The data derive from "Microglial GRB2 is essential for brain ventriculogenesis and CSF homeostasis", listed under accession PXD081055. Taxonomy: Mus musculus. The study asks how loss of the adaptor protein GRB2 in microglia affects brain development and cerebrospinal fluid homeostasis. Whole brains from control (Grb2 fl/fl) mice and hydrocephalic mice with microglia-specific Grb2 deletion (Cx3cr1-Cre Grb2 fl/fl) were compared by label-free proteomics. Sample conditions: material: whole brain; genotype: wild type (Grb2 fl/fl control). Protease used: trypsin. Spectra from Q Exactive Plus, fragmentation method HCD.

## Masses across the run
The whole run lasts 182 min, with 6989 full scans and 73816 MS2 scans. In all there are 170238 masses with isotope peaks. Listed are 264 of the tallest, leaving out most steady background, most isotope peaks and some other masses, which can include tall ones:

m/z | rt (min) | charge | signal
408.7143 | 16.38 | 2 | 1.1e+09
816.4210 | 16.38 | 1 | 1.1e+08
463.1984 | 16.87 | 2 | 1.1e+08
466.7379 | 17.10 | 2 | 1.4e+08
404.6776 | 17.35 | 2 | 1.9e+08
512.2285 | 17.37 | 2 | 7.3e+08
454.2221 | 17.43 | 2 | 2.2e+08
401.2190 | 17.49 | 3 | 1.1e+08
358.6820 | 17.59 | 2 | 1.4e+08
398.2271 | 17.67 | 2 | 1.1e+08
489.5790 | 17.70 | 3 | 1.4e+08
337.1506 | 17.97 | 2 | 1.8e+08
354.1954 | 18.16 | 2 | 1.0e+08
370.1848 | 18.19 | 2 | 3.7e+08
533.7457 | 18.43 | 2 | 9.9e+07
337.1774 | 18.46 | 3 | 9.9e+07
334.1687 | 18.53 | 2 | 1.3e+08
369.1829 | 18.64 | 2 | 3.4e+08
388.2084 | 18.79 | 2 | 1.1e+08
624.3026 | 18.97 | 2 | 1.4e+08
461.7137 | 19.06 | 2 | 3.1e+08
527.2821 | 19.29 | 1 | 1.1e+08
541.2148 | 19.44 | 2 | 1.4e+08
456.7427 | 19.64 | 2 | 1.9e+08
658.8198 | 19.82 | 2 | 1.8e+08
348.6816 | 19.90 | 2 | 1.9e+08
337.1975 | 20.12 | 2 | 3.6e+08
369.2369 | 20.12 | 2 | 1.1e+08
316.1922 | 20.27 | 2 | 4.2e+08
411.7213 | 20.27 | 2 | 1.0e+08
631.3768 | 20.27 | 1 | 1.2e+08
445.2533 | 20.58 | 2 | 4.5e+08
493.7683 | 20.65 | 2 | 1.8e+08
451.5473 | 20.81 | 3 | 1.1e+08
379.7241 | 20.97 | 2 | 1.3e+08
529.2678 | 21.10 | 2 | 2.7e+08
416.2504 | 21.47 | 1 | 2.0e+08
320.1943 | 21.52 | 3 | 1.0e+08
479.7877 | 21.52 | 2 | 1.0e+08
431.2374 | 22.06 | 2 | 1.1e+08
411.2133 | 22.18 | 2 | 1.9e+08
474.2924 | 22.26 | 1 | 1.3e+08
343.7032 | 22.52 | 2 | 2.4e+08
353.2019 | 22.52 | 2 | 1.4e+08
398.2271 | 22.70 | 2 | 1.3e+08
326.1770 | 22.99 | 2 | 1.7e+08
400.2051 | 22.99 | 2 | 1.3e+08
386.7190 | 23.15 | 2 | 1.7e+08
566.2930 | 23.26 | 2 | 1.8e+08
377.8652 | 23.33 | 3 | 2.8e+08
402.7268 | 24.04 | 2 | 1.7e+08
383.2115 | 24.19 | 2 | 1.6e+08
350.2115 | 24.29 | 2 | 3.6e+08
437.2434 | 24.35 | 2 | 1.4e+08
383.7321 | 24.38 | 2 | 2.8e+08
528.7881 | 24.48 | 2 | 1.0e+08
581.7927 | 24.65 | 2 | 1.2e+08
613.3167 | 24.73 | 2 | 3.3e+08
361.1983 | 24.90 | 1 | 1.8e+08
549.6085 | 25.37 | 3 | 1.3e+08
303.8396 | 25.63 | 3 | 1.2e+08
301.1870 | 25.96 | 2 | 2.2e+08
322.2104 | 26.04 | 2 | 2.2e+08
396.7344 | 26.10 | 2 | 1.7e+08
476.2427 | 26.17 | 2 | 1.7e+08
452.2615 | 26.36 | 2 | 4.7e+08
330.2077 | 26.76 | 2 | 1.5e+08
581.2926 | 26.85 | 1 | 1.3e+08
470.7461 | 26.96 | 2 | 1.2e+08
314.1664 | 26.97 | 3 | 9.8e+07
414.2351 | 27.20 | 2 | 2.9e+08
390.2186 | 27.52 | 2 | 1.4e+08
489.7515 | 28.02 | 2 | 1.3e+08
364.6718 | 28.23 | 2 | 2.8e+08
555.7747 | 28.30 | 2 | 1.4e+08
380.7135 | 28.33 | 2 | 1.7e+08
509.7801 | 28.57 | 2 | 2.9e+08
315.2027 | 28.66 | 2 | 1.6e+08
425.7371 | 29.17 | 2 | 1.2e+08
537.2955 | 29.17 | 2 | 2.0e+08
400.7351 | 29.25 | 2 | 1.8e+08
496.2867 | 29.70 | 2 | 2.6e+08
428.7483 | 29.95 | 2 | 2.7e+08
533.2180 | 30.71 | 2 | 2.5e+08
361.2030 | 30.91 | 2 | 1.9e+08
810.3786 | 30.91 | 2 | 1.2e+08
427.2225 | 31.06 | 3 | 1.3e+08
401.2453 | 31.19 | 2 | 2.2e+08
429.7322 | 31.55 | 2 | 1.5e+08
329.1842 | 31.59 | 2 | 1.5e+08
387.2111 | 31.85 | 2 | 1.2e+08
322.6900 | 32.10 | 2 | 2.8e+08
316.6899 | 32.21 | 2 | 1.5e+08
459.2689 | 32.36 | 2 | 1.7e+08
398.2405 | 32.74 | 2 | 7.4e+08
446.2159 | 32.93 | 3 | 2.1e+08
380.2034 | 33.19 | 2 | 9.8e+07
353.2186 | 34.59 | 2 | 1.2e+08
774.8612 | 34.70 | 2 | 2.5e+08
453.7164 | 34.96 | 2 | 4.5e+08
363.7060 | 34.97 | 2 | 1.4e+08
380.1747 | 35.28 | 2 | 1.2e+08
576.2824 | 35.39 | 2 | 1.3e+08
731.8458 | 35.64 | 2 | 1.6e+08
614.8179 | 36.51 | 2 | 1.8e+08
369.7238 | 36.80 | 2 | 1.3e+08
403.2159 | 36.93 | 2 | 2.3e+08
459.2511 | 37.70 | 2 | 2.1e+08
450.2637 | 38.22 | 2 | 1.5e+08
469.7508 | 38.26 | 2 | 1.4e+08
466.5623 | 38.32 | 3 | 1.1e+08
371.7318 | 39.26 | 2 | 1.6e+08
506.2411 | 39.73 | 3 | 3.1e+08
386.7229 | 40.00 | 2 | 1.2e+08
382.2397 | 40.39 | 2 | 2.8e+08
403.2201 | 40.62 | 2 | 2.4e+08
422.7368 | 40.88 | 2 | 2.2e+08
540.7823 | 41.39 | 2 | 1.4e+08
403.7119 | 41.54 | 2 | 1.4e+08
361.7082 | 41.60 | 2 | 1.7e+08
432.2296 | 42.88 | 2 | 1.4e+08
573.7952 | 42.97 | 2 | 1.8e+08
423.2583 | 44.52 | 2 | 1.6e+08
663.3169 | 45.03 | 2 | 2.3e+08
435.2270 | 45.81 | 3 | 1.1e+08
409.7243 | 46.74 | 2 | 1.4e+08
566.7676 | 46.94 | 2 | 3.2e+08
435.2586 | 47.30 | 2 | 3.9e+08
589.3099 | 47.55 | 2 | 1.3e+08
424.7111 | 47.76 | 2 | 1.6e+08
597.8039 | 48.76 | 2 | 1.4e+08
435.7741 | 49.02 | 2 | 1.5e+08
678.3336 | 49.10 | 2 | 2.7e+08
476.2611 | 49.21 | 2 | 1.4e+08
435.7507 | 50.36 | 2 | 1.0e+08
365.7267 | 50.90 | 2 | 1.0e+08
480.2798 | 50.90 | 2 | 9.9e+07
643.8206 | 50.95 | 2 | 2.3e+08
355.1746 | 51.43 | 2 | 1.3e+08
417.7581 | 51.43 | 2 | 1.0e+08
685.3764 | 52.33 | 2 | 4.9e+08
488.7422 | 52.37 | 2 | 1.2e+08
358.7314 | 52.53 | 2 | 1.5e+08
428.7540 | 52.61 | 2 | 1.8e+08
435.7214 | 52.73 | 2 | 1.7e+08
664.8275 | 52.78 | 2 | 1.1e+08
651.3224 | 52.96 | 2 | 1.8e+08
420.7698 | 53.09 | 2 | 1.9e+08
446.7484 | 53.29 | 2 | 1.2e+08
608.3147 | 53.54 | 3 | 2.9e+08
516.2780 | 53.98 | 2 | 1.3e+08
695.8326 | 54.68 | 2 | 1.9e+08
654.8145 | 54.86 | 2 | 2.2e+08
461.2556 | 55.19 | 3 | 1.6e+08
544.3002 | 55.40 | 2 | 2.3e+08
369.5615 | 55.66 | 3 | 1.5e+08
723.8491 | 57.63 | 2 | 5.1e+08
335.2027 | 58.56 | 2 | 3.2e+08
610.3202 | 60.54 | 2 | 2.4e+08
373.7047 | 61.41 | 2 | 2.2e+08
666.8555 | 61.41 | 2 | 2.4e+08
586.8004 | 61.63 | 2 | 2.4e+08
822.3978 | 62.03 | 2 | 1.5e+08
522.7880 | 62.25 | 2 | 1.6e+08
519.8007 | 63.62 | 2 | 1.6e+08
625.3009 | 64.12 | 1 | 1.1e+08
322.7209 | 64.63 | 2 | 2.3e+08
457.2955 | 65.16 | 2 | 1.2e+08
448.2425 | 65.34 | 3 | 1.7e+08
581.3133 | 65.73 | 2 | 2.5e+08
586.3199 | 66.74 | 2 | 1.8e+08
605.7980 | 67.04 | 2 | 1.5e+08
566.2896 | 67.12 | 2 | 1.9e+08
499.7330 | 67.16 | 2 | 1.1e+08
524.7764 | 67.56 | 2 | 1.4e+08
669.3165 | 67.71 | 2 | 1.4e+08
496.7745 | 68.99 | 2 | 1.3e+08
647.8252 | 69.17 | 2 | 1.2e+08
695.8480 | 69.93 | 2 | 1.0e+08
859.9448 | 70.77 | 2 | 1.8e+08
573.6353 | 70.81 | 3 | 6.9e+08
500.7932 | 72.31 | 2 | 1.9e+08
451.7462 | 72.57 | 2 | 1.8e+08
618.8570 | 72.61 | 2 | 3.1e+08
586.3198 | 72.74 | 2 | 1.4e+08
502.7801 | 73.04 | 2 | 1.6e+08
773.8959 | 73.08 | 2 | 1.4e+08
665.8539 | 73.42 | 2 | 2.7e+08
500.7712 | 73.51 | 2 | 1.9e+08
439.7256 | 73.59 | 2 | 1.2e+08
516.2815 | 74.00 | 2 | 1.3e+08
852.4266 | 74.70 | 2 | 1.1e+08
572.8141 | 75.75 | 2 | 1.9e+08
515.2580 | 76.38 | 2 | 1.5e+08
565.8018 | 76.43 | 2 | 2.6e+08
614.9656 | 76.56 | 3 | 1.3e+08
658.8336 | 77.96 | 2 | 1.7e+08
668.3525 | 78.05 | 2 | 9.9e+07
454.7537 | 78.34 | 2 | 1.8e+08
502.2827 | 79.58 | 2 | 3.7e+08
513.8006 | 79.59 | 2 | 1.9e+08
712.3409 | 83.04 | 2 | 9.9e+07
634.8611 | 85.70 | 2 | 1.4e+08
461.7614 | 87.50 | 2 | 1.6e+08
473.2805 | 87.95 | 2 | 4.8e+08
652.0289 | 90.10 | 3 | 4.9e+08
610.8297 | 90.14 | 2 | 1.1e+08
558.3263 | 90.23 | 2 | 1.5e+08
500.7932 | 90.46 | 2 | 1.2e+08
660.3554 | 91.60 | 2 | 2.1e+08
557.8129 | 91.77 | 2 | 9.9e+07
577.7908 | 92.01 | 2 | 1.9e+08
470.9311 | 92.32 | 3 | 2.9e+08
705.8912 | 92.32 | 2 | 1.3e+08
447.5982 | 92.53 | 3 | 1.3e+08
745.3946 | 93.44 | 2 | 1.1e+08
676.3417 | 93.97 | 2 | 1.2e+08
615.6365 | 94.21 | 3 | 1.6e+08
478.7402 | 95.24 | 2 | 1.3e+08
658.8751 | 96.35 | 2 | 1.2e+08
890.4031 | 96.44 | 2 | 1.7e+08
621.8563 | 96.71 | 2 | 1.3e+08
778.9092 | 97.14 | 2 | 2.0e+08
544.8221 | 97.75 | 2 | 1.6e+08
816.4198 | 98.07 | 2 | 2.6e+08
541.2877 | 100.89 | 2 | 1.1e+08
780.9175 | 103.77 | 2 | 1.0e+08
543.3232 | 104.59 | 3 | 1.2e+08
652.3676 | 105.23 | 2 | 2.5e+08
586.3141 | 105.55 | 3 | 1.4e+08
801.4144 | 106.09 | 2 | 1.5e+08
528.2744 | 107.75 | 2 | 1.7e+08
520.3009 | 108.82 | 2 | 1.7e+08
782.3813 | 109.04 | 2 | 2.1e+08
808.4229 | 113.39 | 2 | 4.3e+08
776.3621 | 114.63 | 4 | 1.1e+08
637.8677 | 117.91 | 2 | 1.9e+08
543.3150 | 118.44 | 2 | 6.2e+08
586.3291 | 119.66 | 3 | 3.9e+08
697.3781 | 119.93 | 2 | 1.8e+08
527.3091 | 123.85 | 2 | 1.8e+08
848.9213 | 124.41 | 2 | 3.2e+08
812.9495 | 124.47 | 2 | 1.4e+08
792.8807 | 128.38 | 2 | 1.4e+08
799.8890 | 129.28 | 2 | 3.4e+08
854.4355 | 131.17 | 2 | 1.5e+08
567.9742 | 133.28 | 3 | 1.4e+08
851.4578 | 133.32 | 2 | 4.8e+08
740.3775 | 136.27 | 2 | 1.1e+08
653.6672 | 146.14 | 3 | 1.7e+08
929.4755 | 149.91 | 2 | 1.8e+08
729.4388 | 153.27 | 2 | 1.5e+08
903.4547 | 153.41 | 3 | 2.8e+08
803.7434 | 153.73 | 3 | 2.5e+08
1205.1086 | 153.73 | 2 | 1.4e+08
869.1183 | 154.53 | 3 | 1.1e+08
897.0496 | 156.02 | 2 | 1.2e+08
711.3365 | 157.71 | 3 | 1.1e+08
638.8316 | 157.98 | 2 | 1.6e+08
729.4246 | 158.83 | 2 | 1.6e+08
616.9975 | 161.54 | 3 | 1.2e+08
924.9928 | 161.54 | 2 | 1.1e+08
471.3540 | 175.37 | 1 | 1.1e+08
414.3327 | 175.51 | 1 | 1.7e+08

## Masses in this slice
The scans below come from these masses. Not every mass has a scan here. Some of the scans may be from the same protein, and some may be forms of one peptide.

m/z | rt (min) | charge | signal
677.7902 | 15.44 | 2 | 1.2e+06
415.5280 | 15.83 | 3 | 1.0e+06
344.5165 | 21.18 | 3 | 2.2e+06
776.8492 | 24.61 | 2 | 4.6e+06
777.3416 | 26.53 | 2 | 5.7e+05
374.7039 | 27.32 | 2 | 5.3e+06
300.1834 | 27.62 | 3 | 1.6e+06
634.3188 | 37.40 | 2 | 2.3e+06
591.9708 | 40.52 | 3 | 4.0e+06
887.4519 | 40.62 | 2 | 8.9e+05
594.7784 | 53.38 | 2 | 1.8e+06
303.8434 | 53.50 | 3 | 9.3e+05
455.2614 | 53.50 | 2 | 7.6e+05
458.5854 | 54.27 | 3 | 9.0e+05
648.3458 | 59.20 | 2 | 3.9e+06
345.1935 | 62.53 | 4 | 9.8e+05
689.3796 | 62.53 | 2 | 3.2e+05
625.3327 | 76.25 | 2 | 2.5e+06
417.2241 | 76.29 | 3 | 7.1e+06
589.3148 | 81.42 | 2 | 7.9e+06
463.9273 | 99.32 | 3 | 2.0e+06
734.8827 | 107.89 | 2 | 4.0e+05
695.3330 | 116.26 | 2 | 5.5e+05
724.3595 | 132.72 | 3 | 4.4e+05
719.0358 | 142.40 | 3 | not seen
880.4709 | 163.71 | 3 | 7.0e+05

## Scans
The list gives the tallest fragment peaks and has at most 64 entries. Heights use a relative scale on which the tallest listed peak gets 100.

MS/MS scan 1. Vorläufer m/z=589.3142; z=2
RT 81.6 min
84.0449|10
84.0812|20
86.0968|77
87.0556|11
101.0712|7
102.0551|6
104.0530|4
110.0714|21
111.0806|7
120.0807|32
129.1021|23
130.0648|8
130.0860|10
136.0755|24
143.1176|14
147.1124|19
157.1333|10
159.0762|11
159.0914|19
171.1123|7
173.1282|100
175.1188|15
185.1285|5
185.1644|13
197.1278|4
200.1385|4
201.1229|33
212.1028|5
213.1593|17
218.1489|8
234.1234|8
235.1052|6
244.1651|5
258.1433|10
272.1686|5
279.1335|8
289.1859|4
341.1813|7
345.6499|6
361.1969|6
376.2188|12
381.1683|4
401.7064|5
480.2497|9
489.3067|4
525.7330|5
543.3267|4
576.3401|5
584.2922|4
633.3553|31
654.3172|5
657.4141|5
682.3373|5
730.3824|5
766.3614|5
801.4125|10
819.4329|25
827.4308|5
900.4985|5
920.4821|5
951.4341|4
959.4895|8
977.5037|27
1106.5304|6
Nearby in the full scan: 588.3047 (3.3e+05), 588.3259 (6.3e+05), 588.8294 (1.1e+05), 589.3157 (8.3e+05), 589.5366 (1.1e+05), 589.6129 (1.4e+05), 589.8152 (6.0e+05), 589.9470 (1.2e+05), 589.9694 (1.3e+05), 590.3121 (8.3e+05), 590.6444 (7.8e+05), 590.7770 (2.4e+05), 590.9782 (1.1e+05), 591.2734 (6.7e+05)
Ion assignments: y1 +K at 147.11, y2 +A at 218.15, y3 +A at 289.19, y4 +S at 376.22, y5 +L at 489.31, y6 +S at 576.34, y7 +G at 633.36, y8 +W at 819.43, y9 +T at 920.48, y10 +G at 977.50, b2 +SL at 201.12, b3 +G at 258.14, y1-H2O at 129.10, y1-NH3 at 130.09, y2-H2O at 200.14, y8-NH3++ at 401.71, y10-H2O at 959.49, y10-H2O++ at 480.25, b4-H2O at 341.18, a2 at 173.13, int LG-CO at 143.12, int GT at 159.08, int LG at 171.11, Imm-K-NH3 at 84.08, Imm-L/I at 86.10, Imm-W at 159.09
Best hit: SLGTWGSLSAAK
Chance of being right: 99%

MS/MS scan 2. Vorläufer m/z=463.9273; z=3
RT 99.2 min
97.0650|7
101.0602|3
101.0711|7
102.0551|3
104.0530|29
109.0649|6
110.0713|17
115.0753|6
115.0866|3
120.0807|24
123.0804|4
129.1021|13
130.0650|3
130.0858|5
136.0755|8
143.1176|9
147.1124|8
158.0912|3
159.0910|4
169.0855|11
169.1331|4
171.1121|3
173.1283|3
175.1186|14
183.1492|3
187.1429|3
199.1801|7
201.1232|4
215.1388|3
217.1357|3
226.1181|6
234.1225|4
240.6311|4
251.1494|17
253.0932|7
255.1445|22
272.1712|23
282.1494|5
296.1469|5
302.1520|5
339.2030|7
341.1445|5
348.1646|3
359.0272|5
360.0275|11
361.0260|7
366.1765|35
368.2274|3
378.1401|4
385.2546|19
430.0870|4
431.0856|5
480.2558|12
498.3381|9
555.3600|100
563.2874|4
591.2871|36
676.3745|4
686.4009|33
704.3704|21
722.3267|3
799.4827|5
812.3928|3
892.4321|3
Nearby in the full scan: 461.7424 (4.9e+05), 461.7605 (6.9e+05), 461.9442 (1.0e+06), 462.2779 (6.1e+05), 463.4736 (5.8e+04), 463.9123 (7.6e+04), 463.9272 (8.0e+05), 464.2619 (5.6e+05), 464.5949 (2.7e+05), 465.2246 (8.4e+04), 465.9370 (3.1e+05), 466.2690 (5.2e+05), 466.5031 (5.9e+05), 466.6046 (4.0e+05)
Ion assignments: y1 +R at 175.12, y2 +P at 272.17, y3 +I at 385.25, y4 +I at 498.34, y5 +G at 555.36, y6 +M at 686.40, y7 +L at 799.48, b2 +LH at 251.15, b3 +D at 366.18, b5 +PQ at 591.29, b5++ at 296.15, b6 +L at 704.37, b8 +MG at 892.43, y1-NH3 at 158.09, y2-NH3 at 255.14, y3-NH3 at 368.23, b3-H2O at 348.16, a6 at 676.37, int GI-CO at 143.12, int GI at 171.11, int PQ at 226.12, int HD at 253.09, int LMG at 302.15, int PQL at 339.20, int DPQ at 341.14, Imm-Q at 101.07, Imm-M at 104.05, Imm-H at 110.07
Best hit: LHDPQLMGIIPR
Chance of being right: 99%

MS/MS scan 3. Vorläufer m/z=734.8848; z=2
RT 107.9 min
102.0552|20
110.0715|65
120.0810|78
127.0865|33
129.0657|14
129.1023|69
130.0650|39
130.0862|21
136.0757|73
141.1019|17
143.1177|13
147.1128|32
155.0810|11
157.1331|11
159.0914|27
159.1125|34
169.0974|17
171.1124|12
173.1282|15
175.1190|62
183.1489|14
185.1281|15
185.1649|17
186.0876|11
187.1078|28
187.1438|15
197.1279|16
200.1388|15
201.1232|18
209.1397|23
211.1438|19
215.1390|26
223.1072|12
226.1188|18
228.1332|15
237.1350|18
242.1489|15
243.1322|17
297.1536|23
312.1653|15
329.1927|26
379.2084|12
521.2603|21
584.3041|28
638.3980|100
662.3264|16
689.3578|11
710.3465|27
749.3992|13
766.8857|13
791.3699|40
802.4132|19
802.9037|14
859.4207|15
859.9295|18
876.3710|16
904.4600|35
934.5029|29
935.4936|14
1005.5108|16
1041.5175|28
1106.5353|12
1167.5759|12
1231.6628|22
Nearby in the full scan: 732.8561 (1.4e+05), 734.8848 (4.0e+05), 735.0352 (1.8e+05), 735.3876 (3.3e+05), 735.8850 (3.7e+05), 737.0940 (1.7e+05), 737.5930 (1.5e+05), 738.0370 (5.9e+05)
Ion assignments: y1 +R at 175.12, y5 at 662.33, y6 +E at 791.37, y7 +L at 904.46, y8 +H at 1041.52, y8++ at 521.26, b2 +SV at 187.11, b2-H2O at 169.10, a2 at 159.11, int LQH at 379.21, Imm-E at 102.06, Imm-H at 110.07
Best hit: SVLQHLEMELNR
Chance of being right: 99%

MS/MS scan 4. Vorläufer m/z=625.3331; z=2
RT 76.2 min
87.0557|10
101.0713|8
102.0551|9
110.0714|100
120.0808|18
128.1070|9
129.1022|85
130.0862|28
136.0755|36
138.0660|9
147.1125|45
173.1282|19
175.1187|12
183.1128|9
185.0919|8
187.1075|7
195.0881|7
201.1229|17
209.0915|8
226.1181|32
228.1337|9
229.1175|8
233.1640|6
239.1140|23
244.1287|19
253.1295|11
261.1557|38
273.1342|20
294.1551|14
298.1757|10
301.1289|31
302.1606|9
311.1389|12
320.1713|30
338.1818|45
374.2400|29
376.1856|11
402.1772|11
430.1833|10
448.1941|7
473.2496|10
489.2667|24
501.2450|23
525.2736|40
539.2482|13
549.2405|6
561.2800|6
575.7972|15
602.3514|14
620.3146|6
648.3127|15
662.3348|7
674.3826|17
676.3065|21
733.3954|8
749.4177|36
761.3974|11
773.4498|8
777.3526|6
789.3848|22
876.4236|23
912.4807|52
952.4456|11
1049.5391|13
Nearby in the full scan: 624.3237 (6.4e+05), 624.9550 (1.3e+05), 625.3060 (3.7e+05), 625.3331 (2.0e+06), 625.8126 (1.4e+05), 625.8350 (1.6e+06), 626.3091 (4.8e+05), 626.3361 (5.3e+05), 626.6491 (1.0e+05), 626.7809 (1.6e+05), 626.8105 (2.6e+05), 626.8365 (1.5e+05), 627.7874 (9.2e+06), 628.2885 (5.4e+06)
Ion assignments: y1 +K at 147.11, y2 +N at 261.16, y3 +L at 374.24, y4 +D at 489.27, y5 +I at 602.35, y6 +F at 749.42, y7 +Y at 912.48, y8 +H at 1049.54, y8++ at 525.27, y9++ +T at 575.80, b2 +VT at 201.12, b3 +H at 338.18, b4 +Y at 501.25, b5 +F at 648.31, b6 +I at 761.40, b7 +D at 876.42, y1-H2O at 129.10, y1-NH3 at 130.09, y2-NH3 at 244.13, b2-H2O at 183.11, b3-H2O at 320.17, a2 at 173.13, a4 at 473.25, a5 at 620.31, int LN at 228.13, int ID at 229.12, int TH at 239.11, int HY-CO at 273.13, int HY at 301.13, int YF at 311.14, int FID at 376.19, int THY at 402.18, int HYF at 448.19, int YFID at 539.25, int THYF at 549.24, int HYFI at 561.28, Imm-N at 87.06, Imm-H at 110.07, Imm-F at 120.08, Imm-Y at 136.08
Best hit: VTHYFIDLNK
Chance of being right: 99%

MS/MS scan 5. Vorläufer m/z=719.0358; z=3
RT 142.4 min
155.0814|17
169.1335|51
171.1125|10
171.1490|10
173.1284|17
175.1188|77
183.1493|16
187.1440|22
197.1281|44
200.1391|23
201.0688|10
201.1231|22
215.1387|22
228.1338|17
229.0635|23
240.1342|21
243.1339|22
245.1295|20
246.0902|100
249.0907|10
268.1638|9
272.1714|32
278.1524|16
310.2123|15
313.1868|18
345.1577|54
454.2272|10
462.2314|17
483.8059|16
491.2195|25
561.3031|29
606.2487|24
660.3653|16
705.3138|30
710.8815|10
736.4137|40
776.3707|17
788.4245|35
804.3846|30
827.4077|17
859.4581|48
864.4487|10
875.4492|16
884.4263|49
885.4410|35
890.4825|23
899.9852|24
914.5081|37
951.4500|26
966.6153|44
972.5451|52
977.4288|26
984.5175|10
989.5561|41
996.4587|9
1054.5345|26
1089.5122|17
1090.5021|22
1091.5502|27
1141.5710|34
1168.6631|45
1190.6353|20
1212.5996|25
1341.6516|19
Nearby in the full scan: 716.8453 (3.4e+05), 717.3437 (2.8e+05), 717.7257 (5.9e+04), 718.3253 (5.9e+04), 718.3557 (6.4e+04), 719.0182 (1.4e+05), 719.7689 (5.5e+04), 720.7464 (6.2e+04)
Ion assignments: y2 +MK at 278.15, y7 at 827.41, y8 +G at 884.43, y10 +GL at 1054.53, y11 +S at 1141.57, y12 +A at 1212.60, y13 +E at 1341.65, b2 +MN at 246.09, b3 +V at 345.16, b2-NH3 at 229.06, int GLG at 228.13, int LGP at 268.16, int NVV at 313.19
Best hit: MNVVVSALEASGLGPSHLDMK
Chance of being right: 90%

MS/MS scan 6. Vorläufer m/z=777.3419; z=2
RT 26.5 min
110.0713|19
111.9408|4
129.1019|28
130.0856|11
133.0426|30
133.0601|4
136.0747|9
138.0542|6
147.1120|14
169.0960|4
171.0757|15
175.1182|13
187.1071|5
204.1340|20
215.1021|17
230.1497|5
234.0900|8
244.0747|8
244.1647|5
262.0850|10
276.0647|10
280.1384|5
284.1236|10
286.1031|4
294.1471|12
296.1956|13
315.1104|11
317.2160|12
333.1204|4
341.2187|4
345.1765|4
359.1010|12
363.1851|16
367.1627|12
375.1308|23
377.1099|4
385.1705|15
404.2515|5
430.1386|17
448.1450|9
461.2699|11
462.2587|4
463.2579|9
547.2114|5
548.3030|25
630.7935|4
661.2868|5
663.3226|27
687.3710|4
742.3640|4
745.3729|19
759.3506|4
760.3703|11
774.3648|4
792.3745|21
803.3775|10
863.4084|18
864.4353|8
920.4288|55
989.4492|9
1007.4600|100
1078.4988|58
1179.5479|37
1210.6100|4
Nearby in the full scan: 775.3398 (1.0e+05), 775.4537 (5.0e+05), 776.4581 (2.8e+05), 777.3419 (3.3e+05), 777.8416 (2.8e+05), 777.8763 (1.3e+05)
Ion assignments: y1 +K at 147.11, y2 +G at 204.13, y3 +L at 317.22, y4 +S at 404.25, y5 +G at 461.27, y6 +S at 548.30, y7 +N[Deamidated] at 663.32, y8 +E at 792.37, y9 +A at 863.41, y10 +G at 920.43, y11 +S at 1007.46, y12 +A at 1078.50, y13 +T at 1179.55, b2 +VD at 215.10, b3 +C[Carbamidomethyl] at 375.13, b5 +TA at 547.21, y1-H2O at 129.10, y1-NH3 at 130.09, y8-H2O at 774.36, y11-H2O at 989.45, y14-H2O++ at 661.29, a2 at 187.11, int C[Carbamidomethyl]T-CO at 234.09, int C[Carbamidomethyl]T-H2O at 244.07, int C[Carbamidomethyl]T at 262.09, int DC[Carbamidomethyl] at 276.06, int C[Carbamidomethyl]TA-H2O at 315.11, int C[Carbamidomethyl]TA at 333.12, int SGSL at 345.18, int DC[Carbamidomethyl]T-H2O at 359.10, int DC[Carbamidomethyl]T at 377.11, int DC[Carbamidomethyl]TA at 448.15, Imm-C(cam) at 133.04
Best hit: VDC[Carbamidomethyl]TASGAEN[Deamidated]SGSLGK
Chance of being right: 99%

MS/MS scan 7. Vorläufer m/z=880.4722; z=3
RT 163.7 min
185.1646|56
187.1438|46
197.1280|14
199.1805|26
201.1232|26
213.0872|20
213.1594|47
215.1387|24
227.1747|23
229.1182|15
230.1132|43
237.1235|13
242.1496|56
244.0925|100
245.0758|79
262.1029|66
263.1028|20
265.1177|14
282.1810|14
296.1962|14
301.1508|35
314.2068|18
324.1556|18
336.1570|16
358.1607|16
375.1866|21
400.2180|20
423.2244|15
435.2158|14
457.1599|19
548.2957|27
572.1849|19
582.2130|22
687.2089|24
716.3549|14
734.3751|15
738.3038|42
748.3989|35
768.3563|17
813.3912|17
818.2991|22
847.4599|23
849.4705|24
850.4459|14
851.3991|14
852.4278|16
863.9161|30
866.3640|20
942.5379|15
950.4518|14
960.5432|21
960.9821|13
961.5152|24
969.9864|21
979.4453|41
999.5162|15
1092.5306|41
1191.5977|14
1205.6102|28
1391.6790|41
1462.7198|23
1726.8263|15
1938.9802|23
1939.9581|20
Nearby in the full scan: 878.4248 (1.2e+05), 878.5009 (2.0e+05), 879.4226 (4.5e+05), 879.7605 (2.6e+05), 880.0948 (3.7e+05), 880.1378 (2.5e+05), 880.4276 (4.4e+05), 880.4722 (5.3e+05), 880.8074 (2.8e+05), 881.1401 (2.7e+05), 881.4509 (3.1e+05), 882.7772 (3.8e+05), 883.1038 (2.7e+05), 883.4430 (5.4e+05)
Ion assignments: y2 +QD at 262.10, y3 +L at 375.19, b2 +IV at 213.16, b3 +T at 314.21, b7 at 734.38, b8 +L at 847.46, b9 +L at 960.54, b18 at 1938.98, b18++ at 969.99, y2-H2O at 244.09, y2-NH3 at 245.08, y3-NH3 at 358.16, b3-H2O at 296.20, b7-H2O at 716.35, b18-H2O++ at 960.98, a2 at 185.16, int TYA at 336.16
Best hit: IVTYAGELLLQGVHDDVDIVLLQD as its M+1 isotope
Chance of being right: 90%

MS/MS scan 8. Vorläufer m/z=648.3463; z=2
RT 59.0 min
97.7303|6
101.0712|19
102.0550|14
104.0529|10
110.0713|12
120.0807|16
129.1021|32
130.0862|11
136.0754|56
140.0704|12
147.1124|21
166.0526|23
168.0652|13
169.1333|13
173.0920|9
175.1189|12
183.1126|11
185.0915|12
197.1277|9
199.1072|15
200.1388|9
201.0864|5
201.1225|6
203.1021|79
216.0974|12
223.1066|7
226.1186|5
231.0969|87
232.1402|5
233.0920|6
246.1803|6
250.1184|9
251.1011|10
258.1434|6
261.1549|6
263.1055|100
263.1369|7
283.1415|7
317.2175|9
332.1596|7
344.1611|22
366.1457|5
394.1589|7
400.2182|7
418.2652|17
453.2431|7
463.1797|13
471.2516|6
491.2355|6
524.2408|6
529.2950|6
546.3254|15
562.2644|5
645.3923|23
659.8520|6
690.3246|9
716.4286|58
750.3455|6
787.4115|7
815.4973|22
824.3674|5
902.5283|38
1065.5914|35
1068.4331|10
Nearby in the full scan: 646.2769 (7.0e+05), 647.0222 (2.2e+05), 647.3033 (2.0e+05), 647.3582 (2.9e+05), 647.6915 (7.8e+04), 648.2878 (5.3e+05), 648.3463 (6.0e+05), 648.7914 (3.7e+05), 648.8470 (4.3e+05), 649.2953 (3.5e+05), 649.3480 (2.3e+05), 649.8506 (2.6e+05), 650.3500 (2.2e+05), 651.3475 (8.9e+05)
Ion assignments: y1 +K at 147.11, y2 +V at 246.18, y3 +A at 317.22, y4 +T at 418.27, y5 +Q at 546.33, y6 +V at 645.39, y7 +A at 716.43, y8 +V at 815.50, y9 +S at 902.53, y10 +Y at 1065.59, b2 +TE at 231.10, b3 +Y at 394.16, y1-H2O at 129.10, y1-NH3 at 130.09, y5-NH3 at 529.30, b4-H2O at 463.18, a2 at 203.10, int TA at 173.09, int YS-CO at 223.11, int YS-H2O at 233.09, int YS at 251.10, int SVA at 258.14, int AVQT at 400.22, Imm-Q at 101.07, Imm-E at 102.06, Imm-Y at 136.08
Best hit: TEYSVAVQTAVK
Chance of being right: 99%

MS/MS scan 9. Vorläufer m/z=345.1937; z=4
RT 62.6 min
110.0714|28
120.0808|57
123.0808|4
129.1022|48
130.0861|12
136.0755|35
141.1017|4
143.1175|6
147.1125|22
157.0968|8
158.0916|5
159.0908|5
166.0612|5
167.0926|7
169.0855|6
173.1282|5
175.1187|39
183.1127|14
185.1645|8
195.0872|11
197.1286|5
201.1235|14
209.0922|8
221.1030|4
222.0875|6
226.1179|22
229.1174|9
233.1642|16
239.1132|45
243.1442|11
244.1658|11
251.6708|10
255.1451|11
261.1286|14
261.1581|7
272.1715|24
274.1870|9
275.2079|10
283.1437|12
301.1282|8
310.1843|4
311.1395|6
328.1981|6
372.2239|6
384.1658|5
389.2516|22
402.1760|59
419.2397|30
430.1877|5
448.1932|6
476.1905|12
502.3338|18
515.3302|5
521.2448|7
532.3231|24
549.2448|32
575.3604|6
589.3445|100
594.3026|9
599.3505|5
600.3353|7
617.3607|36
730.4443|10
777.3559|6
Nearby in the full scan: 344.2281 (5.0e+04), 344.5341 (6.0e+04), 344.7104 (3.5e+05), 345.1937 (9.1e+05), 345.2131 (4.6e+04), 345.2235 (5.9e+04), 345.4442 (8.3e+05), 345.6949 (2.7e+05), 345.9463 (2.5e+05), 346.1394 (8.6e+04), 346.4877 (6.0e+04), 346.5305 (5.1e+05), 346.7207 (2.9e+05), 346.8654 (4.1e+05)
Relative to scan 4, this peptide measures about 128.09 Da heavier. Recurring here: scan 4's b2 and y1. Moved by the same mass: that scan's y2 to 389.25 (y3 here), y3 to 502.33 (y4 here), y4 to 617.36 (y5 here), y5 to 730.44 (y6 here).
Ion assignments: y1 +K at 147.11, y2 +K at 275.21, y3 +N at 389.25, y4 +L at 502.33, y4++ at 251.67, y5 +D at 617.36, y6 +I at 730.44, b2 +VT at 201.12, y1-H2O at 129.10, y1-NH3 at 130.09, y3-NH3 at 372.22, y5-H2O at 599.35, y5-NH3 at 600.34, b2-H2O at 183.11, a2 at 173.13, a3 at 310.18, int THY-H2O at 384.17, int THY at 402.18, int THYF at 549.24, Imm-H at 110.07, Imm-F at 120.08, Imm-Y at 136.08
Best hit: VTHYFIDLNKK
Chance of being right: 99%

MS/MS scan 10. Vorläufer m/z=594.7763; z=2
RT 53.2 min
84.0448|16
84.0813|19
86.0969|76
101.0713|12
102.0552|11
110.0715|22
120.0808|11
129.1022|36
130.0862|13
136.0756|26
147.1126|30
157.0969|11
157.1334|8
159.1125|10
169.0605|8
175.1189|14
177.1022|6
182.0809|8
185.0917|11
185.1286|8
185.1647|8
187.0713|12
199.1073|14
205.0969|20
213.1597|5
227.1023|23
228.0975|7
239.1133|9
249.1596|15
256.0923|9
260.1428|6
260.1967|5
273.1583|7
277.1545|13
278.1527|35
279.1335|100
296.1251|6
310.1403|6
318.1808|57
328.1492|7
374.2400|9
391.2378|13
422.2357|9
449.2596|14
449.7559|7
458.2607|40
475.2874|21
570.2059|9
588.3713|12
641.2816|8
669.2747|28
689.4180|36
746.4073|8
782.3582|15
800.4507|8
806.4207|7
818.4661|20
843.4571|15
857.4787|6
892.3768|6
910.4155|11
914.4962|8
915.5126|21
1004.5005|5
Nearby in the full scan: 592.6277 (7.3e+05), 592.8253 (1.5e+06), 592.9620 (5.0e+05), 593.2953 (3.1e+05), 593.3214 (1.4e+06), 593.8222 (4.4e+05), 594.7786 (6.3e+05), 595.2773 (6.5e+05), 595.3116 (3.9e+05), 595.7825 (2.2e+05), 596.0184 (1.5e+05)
Ion assignments: y1 +Y at 182.08, y2 +P at 279.13, b2 +TH at 239.11, b5 +C[Carbamidomethyl]GN at 570.21, b6 +V at 669.27, b7 +L at 782.36, b8 +Q at 910.42, a6 at 641.28, Imm-Q-NH3 at 84.04, Imm-L/I at 86.10, Imm-Q at 101.07, Imm-H at 110.07, Imm-Y at 136.08
Best hit: THC[Carbamidomethyl]GNVLQPY
Chance of being right: 99%

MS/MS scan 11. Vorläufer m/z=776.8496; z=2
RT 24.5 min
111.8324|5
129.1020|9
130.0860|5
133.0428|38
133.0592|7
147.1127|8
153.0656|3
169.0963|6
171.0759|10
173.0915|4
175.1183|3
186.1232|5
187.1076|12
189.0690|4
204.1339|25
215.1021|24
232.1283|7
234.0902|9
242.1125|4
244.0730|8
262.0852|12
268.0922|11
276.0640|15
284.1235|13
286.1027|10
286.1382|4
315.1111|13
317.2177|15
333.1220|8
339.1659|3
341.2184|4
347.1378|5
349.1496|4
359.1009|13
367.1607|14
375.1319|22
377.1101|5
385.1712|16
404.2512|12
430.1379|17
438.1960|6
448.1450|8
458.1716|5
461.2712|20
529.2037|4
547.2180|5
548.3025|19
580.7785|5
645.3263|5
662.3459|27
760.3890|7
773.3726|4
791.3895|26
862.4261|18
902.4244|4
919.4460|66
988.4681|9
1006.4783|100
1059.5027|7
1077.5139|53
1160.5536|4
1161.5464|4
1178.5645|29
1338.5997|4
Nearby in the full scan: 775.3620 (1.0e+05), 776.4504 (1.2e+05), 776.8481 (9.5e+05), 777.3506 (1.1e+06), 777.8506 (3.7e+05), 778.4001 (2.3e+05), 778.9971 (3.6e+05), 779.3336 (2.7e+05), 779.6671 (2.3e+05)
Relative to scan 6, this peptide measures about 0.98 Da lighter. Recurring here: scan 6's b3, b5, y1, y2, y3, y4, y5 and y6. Shifted by that mass: that scan's y7 to 662.35, y8 to 791.39, y9 to 862.43, y10 to 919.45, y11 to 1006.48.
Ion assignments: y1 +K at 147.11, y2 +G at 204.13, y3 +L at 317.22, y4 +S at 404.25, y5 +G at 461.27, y6 +S at 548.30, y7 +N at 662.35, y8 +E at 791.39, y9 +A at 862.43, y10 +G at 919.45, y11 +S at 1006.48, y12 +A at 1077.51, y13 +T at 1178.56, y14 +C[Carbamidomethyl] at 1338.60, b2 +VD at 215.10, b3 +C[Carbamidomethyl] at 375.13, b5 +TA at 547.22, y1-H2O at 129.10, y1-NH3 at 130.09, y2-H2O at 186.12, y8-H2O at 773.37, y10-NH3 at 902.42, y11-H2O at 988.47, y12-H2O at 1059.50, y13-H2O at 1160.55, y13-NH3 at 1161.55, y13-H2O++ at 580.78, b4-H2O at 458.17, b5-H2O at 529.20, a2 at 187.11, a3 at 347.14, int TA at 173.09, int C[Carbamidomethyl]T-CO at 234.09, int C[Carbamidomethyl]T-H2O at 244.07, int C[Carbamidomethyl]T at 262.09, int DC[Carbamidomethyl] at 276.06, int C[Carbamidomethyl]TA-H2O at 315.11, int C[Carbamidomethyl]TA at 333.12, int DC[Carbamidomethyl]T-H2O at 359.10, int DC[Carbamidomethyl]T at 377.11, Imm-C(cam) at 133.04
Best hit: VDC[Carbamidomethyl]TASGAENSGSLGK
Chance of being right: 99%

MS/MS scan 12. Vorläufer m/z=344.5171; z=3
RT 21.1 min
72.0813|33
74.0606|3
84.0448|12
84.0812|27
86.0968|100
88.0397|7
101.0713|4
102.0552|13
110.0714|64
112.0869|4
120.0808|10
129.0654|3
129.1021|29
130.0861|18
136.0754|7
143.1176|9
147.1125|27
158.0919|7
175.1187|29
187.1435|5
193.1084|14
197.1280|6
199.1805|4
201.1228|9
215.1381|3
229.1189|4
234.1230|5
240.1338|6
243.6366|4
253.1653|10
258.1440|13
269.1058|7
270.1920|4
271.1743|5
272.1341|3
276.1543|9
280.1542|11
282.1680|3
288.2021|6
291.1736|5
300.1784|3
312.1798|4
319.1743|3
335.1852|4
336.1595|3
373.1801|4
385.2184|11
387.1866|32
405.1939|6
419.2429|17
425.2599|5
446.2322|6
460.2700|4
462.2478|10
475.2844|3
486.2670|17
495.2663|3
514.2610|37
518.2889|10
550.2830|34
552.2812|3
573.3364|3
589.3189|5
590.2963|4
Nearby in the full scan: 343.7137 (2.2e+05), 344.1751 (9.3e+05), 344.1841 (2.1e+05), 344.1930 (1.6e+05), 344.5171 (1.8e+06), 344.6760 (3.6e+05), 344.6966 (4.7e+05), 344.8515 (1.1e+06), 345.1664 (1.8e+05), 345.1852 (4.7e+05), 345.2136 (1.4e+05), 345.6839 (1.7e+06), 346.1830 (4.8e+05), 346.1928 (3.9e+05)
Ion assignments: y1 +K at 147.11, y1++ at 74.06, y2 +E at 276.15, y3 +E at 405.19, b2 +LR at 270.19, b3 +D at 385.22, b4 +E at 514.26, y1-H2O at 129.10, y1-NH3 at 130.09, y2-H2O at 258.14, y3-H2O at 387.19, b2-NH3 at 253.17, a4 at 486.27, Imm-E-H2O at 84.04, Imm-K-NH3 at 84.08, Imm-L/I at 86.10, Imm-D at 88.04, Imm-E at 102.06, Imm-R-NH3 at 112.09
Best hit: LRDEIEEK
Chance of being right: 99%

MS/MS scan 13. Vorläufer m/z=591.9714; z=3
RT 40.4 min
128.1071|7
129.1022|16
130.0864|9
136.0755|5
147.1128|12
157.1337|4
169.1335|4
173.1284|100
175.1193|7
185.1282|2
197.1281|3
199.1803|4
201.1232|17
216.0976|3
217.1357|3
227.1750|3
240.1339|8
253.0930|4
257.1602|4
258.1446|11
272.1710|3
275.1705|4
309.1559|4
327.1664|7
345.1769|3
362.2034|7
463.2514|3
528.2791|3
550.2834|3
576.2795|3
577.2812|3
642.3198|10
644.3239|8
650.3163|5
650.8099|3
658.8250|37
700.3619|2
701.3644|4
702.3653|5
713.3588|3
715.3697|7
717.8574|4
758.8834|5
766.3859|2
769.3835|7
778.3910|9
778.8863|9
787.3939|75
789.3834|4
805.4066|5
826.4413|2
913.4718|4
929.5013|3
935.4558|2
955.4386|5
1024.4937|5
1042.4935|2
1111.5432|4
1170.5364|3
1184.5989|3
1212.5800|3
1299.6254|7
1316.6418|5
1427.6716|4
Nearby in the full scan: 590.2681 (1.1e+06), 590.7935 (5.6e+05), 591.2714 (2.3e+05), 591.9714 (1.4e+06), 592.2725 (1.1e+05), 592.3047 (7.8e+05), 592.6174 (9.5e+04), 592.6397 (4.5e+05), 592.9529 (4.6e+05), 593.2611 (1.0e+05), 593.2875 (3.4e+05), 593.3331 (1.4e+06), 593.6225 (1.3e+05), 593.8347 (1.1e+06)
Ion assignments: y1 +K at 147.11, y2 +Q at 275.17, y3 +S at 362.20, y4 +T at 463.25, y5 +S at 550.28, y8 +PSA at 805.41, y12 at 1316.64, y12++ at 658.83, y13++ +L at 715.37, y14++ +S at 758.88, y15++ +G at 787.39, b2 +SI at 201.12, b3 +G at 258.14, b4 +S at 345.18, y1-H2O at 129.10, y1-NH3 at 130.09, y2-H2O at 257.16, y12-NH3 at 1299.63, y12-NH3++ at 650.32, y15-H2O++ at 778.39, y15-NH3++ at 778.89, b3-H2O at 240.13, b4-H2O at 327.17, a2 at 173.13, int SQ at 216.10
Best hit: SIGSLPEREPSASTSQK
Chance of being right: 99%

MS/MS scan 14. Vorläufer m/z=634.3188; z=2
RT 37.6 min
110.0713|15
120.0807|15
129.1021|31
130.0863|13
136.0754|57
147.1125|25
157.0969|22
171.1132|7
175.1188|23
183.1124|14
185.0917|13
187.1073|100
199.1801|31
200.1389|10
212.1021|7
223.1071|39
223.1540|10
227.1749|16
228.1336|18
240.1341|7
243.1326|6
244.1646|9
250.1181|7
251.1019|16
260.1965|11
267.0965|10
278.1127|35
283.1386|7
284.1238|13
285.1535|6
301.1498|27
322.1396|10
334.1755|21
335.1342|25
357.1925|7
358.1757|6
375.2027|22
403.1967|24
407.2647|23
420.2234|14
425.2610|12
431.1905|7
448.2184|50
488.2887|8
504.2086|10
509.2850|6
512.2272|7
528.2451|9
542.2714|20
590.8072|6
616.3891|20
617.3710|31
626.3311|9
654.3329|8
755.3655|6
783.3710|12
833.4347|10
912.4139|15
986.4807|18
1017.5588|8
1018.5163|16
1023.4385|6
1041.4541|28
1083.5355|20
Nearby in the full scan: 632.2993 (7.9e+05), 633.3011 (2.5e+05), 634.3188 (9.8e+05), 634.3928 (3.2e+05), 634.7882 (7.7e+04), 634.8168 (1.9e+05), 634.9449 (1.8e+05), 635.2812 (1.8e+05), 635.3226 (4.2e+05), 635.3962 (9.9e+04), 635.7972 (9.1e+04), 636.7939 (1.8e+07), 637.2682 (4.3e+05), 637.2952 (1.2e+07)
Ion assignments: y1 +R at 175.12, y3 +HL at 425.26, y5 +ND at 654.33, y6 +E at 783.37, y7 +E at 912.41, y8 +E at 1041.45, b2 +LL at 227.17, y8-H2O at 1023.44, y8-H2O++ at 512.23, a2 at 199.18, Imm-H at 110.07
Best hit: LLEEENDHLR
Chance of being right: 99%

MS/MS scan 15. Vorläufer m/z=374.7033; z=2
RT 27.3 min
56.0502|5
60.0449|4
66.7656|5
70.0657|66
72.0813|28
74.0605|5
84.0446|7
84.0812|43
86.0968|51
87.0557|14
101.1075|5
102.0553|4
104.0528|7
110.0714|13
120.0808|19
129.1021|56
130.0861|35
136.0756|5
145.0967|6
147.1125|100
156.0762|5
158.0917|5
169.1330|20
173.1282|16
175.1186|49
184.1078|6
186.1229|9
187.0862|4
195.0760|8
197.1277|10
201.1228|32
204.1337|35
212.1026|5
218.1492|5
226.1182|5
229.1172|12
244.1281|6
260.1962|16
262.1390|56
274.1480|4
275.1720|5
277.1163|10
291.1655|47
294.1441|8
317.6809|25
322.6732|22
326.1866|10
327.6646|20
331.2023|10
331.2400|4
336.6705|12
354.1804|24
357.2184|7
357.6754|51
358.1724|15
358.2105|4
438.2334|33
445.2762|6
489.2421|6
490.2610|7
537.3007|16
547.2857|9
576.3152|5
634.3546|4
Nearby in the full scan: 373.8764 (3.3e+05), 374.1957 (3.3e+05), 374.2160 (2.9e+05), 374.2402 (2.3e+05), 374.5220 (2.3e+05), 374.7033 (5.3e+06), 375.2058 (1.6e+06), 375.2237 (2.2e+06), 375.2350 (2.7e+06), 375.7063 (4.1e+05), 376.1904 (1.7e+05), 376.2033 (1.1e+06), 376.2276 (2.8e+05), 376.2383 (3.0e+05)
Ion assignments: y1 +K at 147.11, y2 +G at 204.13, y3 +S at 291.17, y4 +F at 438.23, y5 +V at 537.30, y6 +P at 634.35, y6++ at 317.68, b2 +NP at 212.10, y1-H2O at 129.10, y1-NH3 at 130.09, y2-H2O at 186.12, b2-NH3 at 195.08, b3-NH3 at 294.14, a1 at 87.06, a2 at 184.11, Imm-S at 60.04, Imm-P at 70.07, Imm-V at 72.08, Imm-K-NH3 at 84.08, Imm-K at 101.11, Imm-F at 120.08
Best hit: NPVFSGK
Chance of being right: 99%

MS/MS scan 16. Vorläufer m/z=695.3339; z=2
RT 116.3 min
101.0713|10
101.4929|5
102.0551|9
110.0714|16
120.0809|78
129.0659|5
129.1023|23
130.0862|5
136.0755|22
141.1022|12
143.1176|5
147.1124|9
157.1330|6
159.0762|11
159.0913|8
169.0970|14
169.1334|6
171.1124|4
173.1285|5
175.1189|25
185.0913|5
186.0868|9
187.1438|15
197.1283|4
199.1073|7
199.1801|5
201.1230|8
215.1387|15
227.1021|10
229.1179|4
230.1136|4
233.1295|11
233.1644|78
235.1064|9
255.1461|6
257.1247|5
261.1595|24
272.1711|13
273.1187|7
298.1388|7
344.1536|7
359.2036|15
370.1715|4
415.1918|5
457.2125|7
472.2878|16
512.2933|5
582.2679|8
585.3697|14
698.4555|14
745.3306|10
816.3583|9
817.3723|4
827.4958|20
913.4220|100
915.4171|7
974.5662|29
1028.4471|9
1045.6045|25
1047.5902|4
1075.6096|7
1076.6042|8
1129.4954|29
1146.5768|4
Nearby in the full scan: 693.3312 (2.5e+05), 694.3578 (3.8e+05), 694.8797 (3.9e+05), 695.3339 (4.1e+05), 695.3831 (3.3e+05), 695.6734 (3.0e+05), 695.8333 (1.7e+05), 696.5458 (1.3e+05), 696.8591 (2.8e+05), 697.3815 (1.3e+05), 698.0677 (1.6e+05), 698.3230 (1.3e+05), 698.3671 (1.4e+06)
Ion assignments: y1 +R at 175.12, y4 +FME at 582.27, y5 +Y at 745.33, y7 +PA at 913.42, y7++ at 457.21, y8 +D at 1028.45, y9 +T at 1129.50, b2 +FI at 261.16, a2 at 233.16, int PA-CO at 141.10, int PA at 169.10, int IT-CO at 187.14, int IT-H2O at 197.13, int IT at 215.14, int AY at 235.11, Imm-E at 102.06, Imm-F at 120.08, Imm-Y at 136.08
Best hit: FITDPAYFMER
Chance of being right: 90%
Likely also present: ASGQAFELILSPR (2+, m/z 694.88): b2 at 159.08, y2 at 272.17, b4 at 344.15, y3 at 359.20, b5 at 415.19, y4 at 472.29, y5 at 585.37, y6 at 698.46, y7 at 827.50, y8 at 974.57, y9 at 1045.60

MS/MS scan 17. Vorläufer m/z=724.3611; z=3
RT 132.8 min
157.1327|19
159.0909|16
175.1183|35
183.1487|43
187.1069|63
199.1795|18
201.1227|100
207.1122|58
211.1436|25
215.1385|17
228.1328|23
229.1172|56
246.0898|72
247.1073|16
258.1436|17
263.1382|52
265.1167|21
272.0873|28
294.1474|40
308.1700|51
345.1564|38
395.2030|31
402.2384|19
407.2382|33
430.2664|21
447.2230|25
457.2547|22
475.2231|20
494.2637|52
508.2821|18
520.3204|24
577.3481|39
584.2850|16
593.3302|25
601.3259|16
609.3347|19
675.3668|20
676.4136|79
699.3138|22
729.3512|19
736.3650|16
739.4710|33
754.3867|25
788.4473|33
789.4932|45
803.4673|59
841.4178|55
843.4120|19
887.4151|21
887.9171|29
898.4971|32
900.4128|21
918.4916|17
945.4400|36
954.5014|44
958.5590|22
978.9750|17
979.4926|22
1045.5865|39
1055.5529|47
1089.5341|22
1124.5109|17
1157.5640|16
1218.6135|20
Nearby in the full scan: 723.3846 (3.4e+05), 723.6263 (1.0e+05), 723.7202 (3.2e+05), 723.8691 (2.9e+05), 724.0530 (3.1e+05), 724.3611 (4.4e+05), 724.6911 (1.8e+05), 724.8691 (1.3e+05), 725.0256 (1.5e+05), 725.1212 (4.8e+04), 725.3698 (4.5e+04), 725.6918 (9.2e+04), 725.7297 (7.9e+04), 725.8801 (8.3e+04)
Relative to scan 5, the neutral mass is about 15.98 Da heavier. Shared peaks include scan 5's b2 and b3. Moved by the same mass: scan 5's y8 to 900.41, y11 to 1157.56.
Ion assignments: y2 +M[Oxidation]K at 294.15, y7 at 843.41, y8 +G at 900.41, y11 +SGL at 1157.56, b2 +MN at 246.09, b3 +V at 345.16, y19-H2O++ at 954.50
Best hit: MNVVVSALEASGLGPSHLDM[Oxidation]K
Chance of being right: 90%

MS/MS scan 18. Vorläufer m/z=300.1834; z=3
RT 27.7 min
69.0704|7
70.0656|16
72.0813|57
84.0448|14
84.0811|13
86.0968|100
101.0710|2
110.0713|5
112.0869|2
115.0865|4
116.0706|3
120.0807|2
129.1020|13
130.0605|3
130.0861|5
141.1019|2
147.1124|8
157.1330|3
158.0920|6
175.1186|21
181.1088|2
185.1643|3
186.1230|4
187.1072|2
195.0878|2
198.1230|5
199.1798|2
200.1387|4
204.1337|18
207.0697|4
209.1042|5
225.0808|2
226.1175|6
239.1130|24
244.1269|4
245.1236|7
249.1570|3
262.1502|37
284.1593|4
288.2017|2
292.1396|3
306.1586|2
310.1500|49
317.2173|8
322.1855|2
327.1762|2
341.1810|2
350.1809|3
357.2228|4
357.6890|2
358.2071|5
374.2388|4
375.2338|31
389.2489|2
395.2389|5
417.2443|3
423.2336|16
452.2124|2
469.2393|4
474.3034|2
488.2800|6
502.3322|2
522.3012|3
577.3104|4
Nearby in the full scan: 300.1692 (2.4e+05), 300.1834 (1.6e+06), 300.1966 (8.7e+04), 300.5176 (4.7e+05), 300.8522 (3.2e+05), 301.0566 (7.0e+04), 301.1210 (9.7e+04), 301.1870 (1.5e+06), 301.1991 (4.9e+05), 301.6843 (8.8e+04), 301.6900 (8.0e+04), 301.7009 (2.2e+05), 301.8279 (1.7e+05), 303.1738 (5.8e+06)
Ion assignments: y1 +K at 147.11, y2 +G at 204.13, y3 +L at 317.22, b2 +KD at 244.13, b3 +P at 341.18, b4 +Q at 469.24, y1-H2O at 129.10, y1-NH3 at 130.09, y2-H2O at 186.12, y2-NH3 at 187.11, b2-H2O at 226.12, b4-NH3 at 452.21, Imm-P at 70.07, Imm-Q-NH3 at 84.04, Imm-K-NH3 at 84.08, Imm-L/I at 86.10, Imm-Q at 101.07
Best hit: KDPQLLGK
Chance of being right: 99%

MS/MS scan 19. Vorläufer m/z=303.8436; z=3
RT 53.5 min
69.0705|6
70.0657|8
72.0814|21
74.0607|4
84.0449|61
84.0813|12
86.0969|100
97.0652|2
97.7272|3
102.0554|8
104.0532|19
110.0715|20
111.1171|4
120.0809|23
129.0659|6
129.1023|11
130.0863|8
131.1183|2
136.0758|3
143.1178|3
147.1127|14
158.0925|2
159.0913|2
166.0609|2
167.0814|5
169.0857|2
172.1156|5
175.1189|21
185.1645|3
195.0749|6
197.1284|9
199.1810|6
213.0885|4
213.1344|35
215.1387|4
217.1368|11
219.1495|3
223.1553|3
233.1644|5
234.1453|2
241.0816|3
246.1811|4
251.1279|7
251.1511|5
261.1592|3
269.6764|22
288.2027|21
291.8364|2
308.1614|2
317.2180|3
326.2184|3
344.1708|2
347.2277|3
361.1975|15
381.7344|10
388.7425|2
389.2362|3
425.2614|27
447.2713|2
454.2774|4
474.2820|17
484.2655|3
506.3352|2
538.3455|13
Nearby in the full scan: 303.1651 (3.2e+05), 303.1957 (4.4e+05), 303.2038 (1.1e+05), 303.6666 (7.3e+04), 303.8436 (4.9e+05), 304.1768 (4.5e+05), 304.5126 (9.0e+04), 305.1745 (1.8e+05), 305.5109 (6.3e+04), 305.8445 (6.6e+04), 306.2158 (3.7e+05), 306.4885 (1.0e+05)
Ion assignments: y1 +R at 175.12, y2 +L at 288.20, y3 +H at 425.26, y3++ at 213.13, y4 +L at 538.35, y4++ at 269.68, y5++ +I at 326.22, y1-NH3 at 158.09, y6-H2O++ at 381.73, b2-H2O at 241.08, a1 at 102.06, int LH-CO at 223.16, int LH at 251.15, Imm-E-H2O at 84.04, Imm-L/I at 86.10, Imm-H at 110.07
Best hit: EEILHLR
Chance of being right: 99%

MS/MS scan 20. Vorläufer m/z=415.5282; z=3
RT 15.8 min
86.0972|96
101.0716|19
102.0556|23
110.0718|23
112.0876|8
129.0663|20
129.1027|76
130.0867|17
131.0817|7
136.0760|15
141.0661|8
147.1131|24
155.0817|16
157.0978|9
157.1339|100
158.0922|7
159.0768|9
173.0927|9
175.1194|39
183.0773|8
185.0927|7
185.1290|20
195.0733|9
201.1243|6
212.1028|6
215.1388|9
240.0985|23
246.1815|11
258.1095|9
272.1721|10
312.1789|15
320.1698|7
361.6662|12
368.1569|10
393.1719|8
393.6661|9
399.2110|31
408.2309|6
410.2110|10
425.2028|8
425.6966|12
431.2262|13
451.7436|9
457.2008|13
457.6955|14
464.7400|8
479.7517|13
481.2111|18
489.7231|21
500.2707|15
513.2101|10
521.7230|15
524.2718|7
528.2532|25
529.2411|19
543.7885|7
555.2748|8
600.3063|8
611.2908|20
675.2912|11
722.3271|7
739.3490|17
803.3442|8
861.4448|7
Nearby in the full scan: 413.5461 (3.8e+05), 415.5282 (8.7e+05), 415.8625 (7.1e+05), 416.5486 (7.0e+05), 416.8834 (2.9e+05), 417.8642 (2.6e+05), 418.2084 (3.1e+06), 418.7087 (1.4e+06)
Ion assignments: y1 +R at 175.12, y2 +H at 312.18, y3 +S at 399.21, y4 +E at 528.25, y5 +M[Oxidation] at 675.29, y6 +Q at 803.34, b2 +AL at 185.13, y1-NH3 at 158.09, y5-CH4SO at 611.29, y6-CH4SO at 739.35, y6-H2O++ at 393.17, y6-NH3++ at 393.67, y7-H2O++ at 457.20, y7-NH3++ at 457.70, y8-H2O++ at 521.72, b4-NH3 at 425.20, a2 at 157.13, int EQ-H2O at 240.10, int EQ at 258.11, Imm-L/I at 86.10, Imm-Q at 101.07, Imm-E at 102.06, Imm-H at 110.07, Imm-R-NH3 at 112.09
Best hit: ALEQQM[Oxidation]ESHR
Chance of being right: 99%

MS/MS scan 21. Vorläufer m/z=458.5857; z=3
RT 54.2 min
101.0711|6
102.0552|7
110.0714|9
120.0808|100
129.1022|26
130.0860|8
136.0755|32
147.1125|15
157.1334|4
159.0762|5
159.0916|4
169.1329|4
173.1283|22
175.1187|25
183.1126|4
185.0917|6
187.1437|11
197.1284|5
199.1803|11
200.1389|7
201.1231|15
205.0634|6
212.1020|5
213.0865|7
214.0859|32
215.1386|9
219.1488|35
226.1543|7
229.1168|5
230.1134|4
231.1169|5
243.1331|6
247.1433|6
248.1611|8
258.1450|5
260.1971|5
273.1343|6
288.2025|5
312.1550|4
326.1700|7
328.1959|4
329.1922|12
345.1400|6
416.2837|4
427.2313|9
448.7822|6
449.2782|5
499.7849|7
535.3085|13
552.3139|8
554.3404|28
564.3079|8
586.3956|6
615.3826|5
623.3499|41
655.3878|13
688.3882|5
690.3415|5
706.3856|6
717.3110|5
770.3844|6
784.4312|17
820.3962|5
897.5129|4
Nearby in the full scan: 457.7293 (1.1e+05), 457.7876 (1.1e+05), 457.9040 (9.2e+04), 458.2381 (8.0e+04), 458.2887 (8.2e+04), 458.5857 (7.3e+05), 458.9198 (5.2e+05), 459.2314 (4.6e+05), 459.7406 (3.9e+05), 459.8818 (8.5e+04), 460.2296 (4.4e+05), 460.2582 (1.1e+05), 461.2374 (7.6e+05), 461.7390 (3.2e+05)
Ion assignments: y1 +R at 175.12, y3 +PG at 329.19, y5 +PK at 554.34, y6 +T at 655.39, y6++ at 328.20, y7 +E at 784.43, y8 +I at 897.51, y9++ +T at 499.78, y10++ +E at 564.31, b2 +FV at 247.14, a2 at 219.15, Imm-E at 102.06, Imm-F at 120.08
Best hit: FVETIETPKPGR
Chance of being right: 99%

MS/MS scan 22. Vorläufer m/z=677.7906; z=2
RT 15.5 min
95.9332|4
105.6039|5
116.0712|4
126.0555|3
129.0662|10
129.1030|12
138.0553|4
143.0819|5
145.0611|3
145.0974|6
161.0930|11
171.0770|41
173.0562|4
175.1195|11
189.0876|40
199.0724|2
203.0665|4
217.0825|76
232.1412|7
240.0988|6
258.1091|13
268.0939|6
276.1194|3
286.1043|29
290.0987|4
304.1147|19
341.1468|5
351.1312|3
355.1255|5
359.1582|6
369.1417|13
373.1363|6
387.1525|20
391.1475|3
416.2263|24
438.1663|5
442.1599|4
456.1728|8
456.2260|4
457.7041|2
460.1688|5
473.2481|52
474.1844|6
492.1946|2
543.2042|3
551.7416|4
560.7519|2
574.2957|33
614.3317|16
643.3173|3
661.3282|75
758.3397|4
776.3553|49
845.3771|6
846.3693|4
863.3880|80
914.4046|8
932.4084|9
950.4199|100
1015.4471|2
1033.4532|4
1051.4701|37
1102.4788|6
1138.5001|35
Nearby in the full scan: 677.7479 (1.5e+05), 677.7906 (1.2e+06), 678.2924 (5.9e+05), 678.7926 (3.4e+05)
Ion assignments: y1 +R at 175.12, y2 +G at 232.14, y4 +PS at 416.23, y5 +G at 473.25, y6 +T at 574.30, y7 +S at 661.33, y8 +N[Deamidated] at 776.36, y9 +S at 863.39, y10 +S at 950.42, y11 +T at 1051.47, y12 +S at 1138.50, b2 +TD at 217.08, b3 +S at 304.11, b5 +TS at 492.19, y5-NH3 at 456.23, y7-H2O at 643.32, y8-H2O at 758.34, y9-H2O at 845.38, y9-NH3 at 846.37, y10-H2O at 932.41, y11-H2O at 1033.45, y12-H2O++ at 560.75, b2-H2O at 199.07, b3-H2O at 286.10, b4-H2O at 387.15, b5-H2O at 474.18, a2 at 189.09, a3 at 276.12, int SG at 145.06, int DS at 203.07, int SSN[Deamidated] at 290.10, int DSTS at 391.15
Best hit: TDSTSSN[Deamidated]STGPSGR
Chance of being right: 99%

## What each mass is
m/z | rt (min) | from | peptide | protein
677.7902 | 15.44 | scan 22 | TDSTSSN[Deamidated]STGPSGR | Gprin1
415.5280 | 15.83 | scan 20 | ALEQQM[Oxidation]ESHR | Kif5c
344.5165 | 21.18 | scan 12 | LRDEIEEK | Kif5c
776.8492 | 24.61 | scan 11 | VDC[Carbamidomethyl]TASGAENSGSLGK | Gprin1
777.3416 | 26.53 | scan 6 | VDC[Carbamidomethyl]TASGAEN[Deamidated]SGSLGK | Gprin1
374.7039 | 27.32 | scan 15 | NPVFSGK | Gprin1
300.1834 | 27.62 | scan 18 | KDPQLLGK | Gprin1
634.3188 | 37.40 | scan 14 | LLEEENDHLR | Hap1
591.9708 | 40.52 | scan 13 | SIGSLPEREPSASTSQK | Gprin1
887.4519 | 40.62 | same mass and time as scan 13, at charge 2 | SIGSLPEREPSASTSQK | Gprin1
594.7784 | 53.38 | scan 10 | THC[Carbamidomethyl]GNVLQPY | Phyhip
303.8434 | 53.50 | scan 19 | EEILHLR | Hap1
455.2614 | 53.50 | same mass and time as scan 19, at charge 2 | EEILHLR | Hap1
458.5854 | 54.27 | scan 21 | FVETIETPKPGR | Slc39a6
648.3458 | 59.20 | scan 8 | TEYSVAVQTAVK | Phyhip
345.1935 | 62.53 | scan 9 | VTHYFIDLNKK | Phyhip
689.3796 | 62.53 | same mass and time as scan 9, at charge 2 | VTHYFIDLNKK | Phyhip
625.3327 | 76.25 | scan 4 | VTHYFIDLNK | Phyhip
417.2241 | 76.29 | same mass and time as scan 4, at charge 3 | VTHYFIDLNK | Phyhip
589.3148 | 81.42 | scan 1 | SLGTWGSLSAAK | Gprin1
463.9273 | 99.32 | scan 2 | LHDPQLMGIIPR | Kif5c (or a close relative)
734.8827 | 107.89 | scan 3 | SVLQHLEMELNR | Kif5c
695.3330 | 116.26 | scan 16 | FITDPAYFMER | Hap1
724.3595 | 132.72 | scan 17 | MNVVVSALEASGLGPSHLDM[Oxidation]K | Hap1
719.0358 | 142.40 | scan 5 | MNVVVSALEASGLGPSHLDMK | Hap1
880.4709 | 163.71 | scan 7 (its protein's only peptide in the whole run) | IVTYAGELLLQGVHDDVDIVLLQD as its M+1 isotope | Abracl (rests on one peptide)

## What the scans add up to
- Scans 1, 6, 11, 13, 15, 18 and 22: 6 peptides of G protein-regulated inducer of neurite outgrowth 1 (Gprin1, Q3UNH4). These scans cover residues 99-105, 154-169, 303-310, 343-356, 440-451 and 665-681 of its 932 residues.
- Scans 2, 3, 12 and 20: 4 peptides of Kinesin heavy chain isoform 5C (Kif5c, P28738). These scans cover residues 100-111, 358-369, 701-710 and 720-727 of its 956 residues. 1 of the peptides could also come from a close relative.
- Scans 4, 8, 9 and 10: 4 peptides of Phytanoyl-CoA hydroxylase-interacting protein (Phyhip, Q8K0S0). These scans cover residues 34-44, 82-93 and 154-163 of its 330 residues.
- Scans 5, 14, 16, 17 and 19: 4 peptides of Huntingtin-associated protein 1 (Hap1, O35668). These scans cover residues 193-199, 276-285, 440-450 and 532-552 of its 628 residues.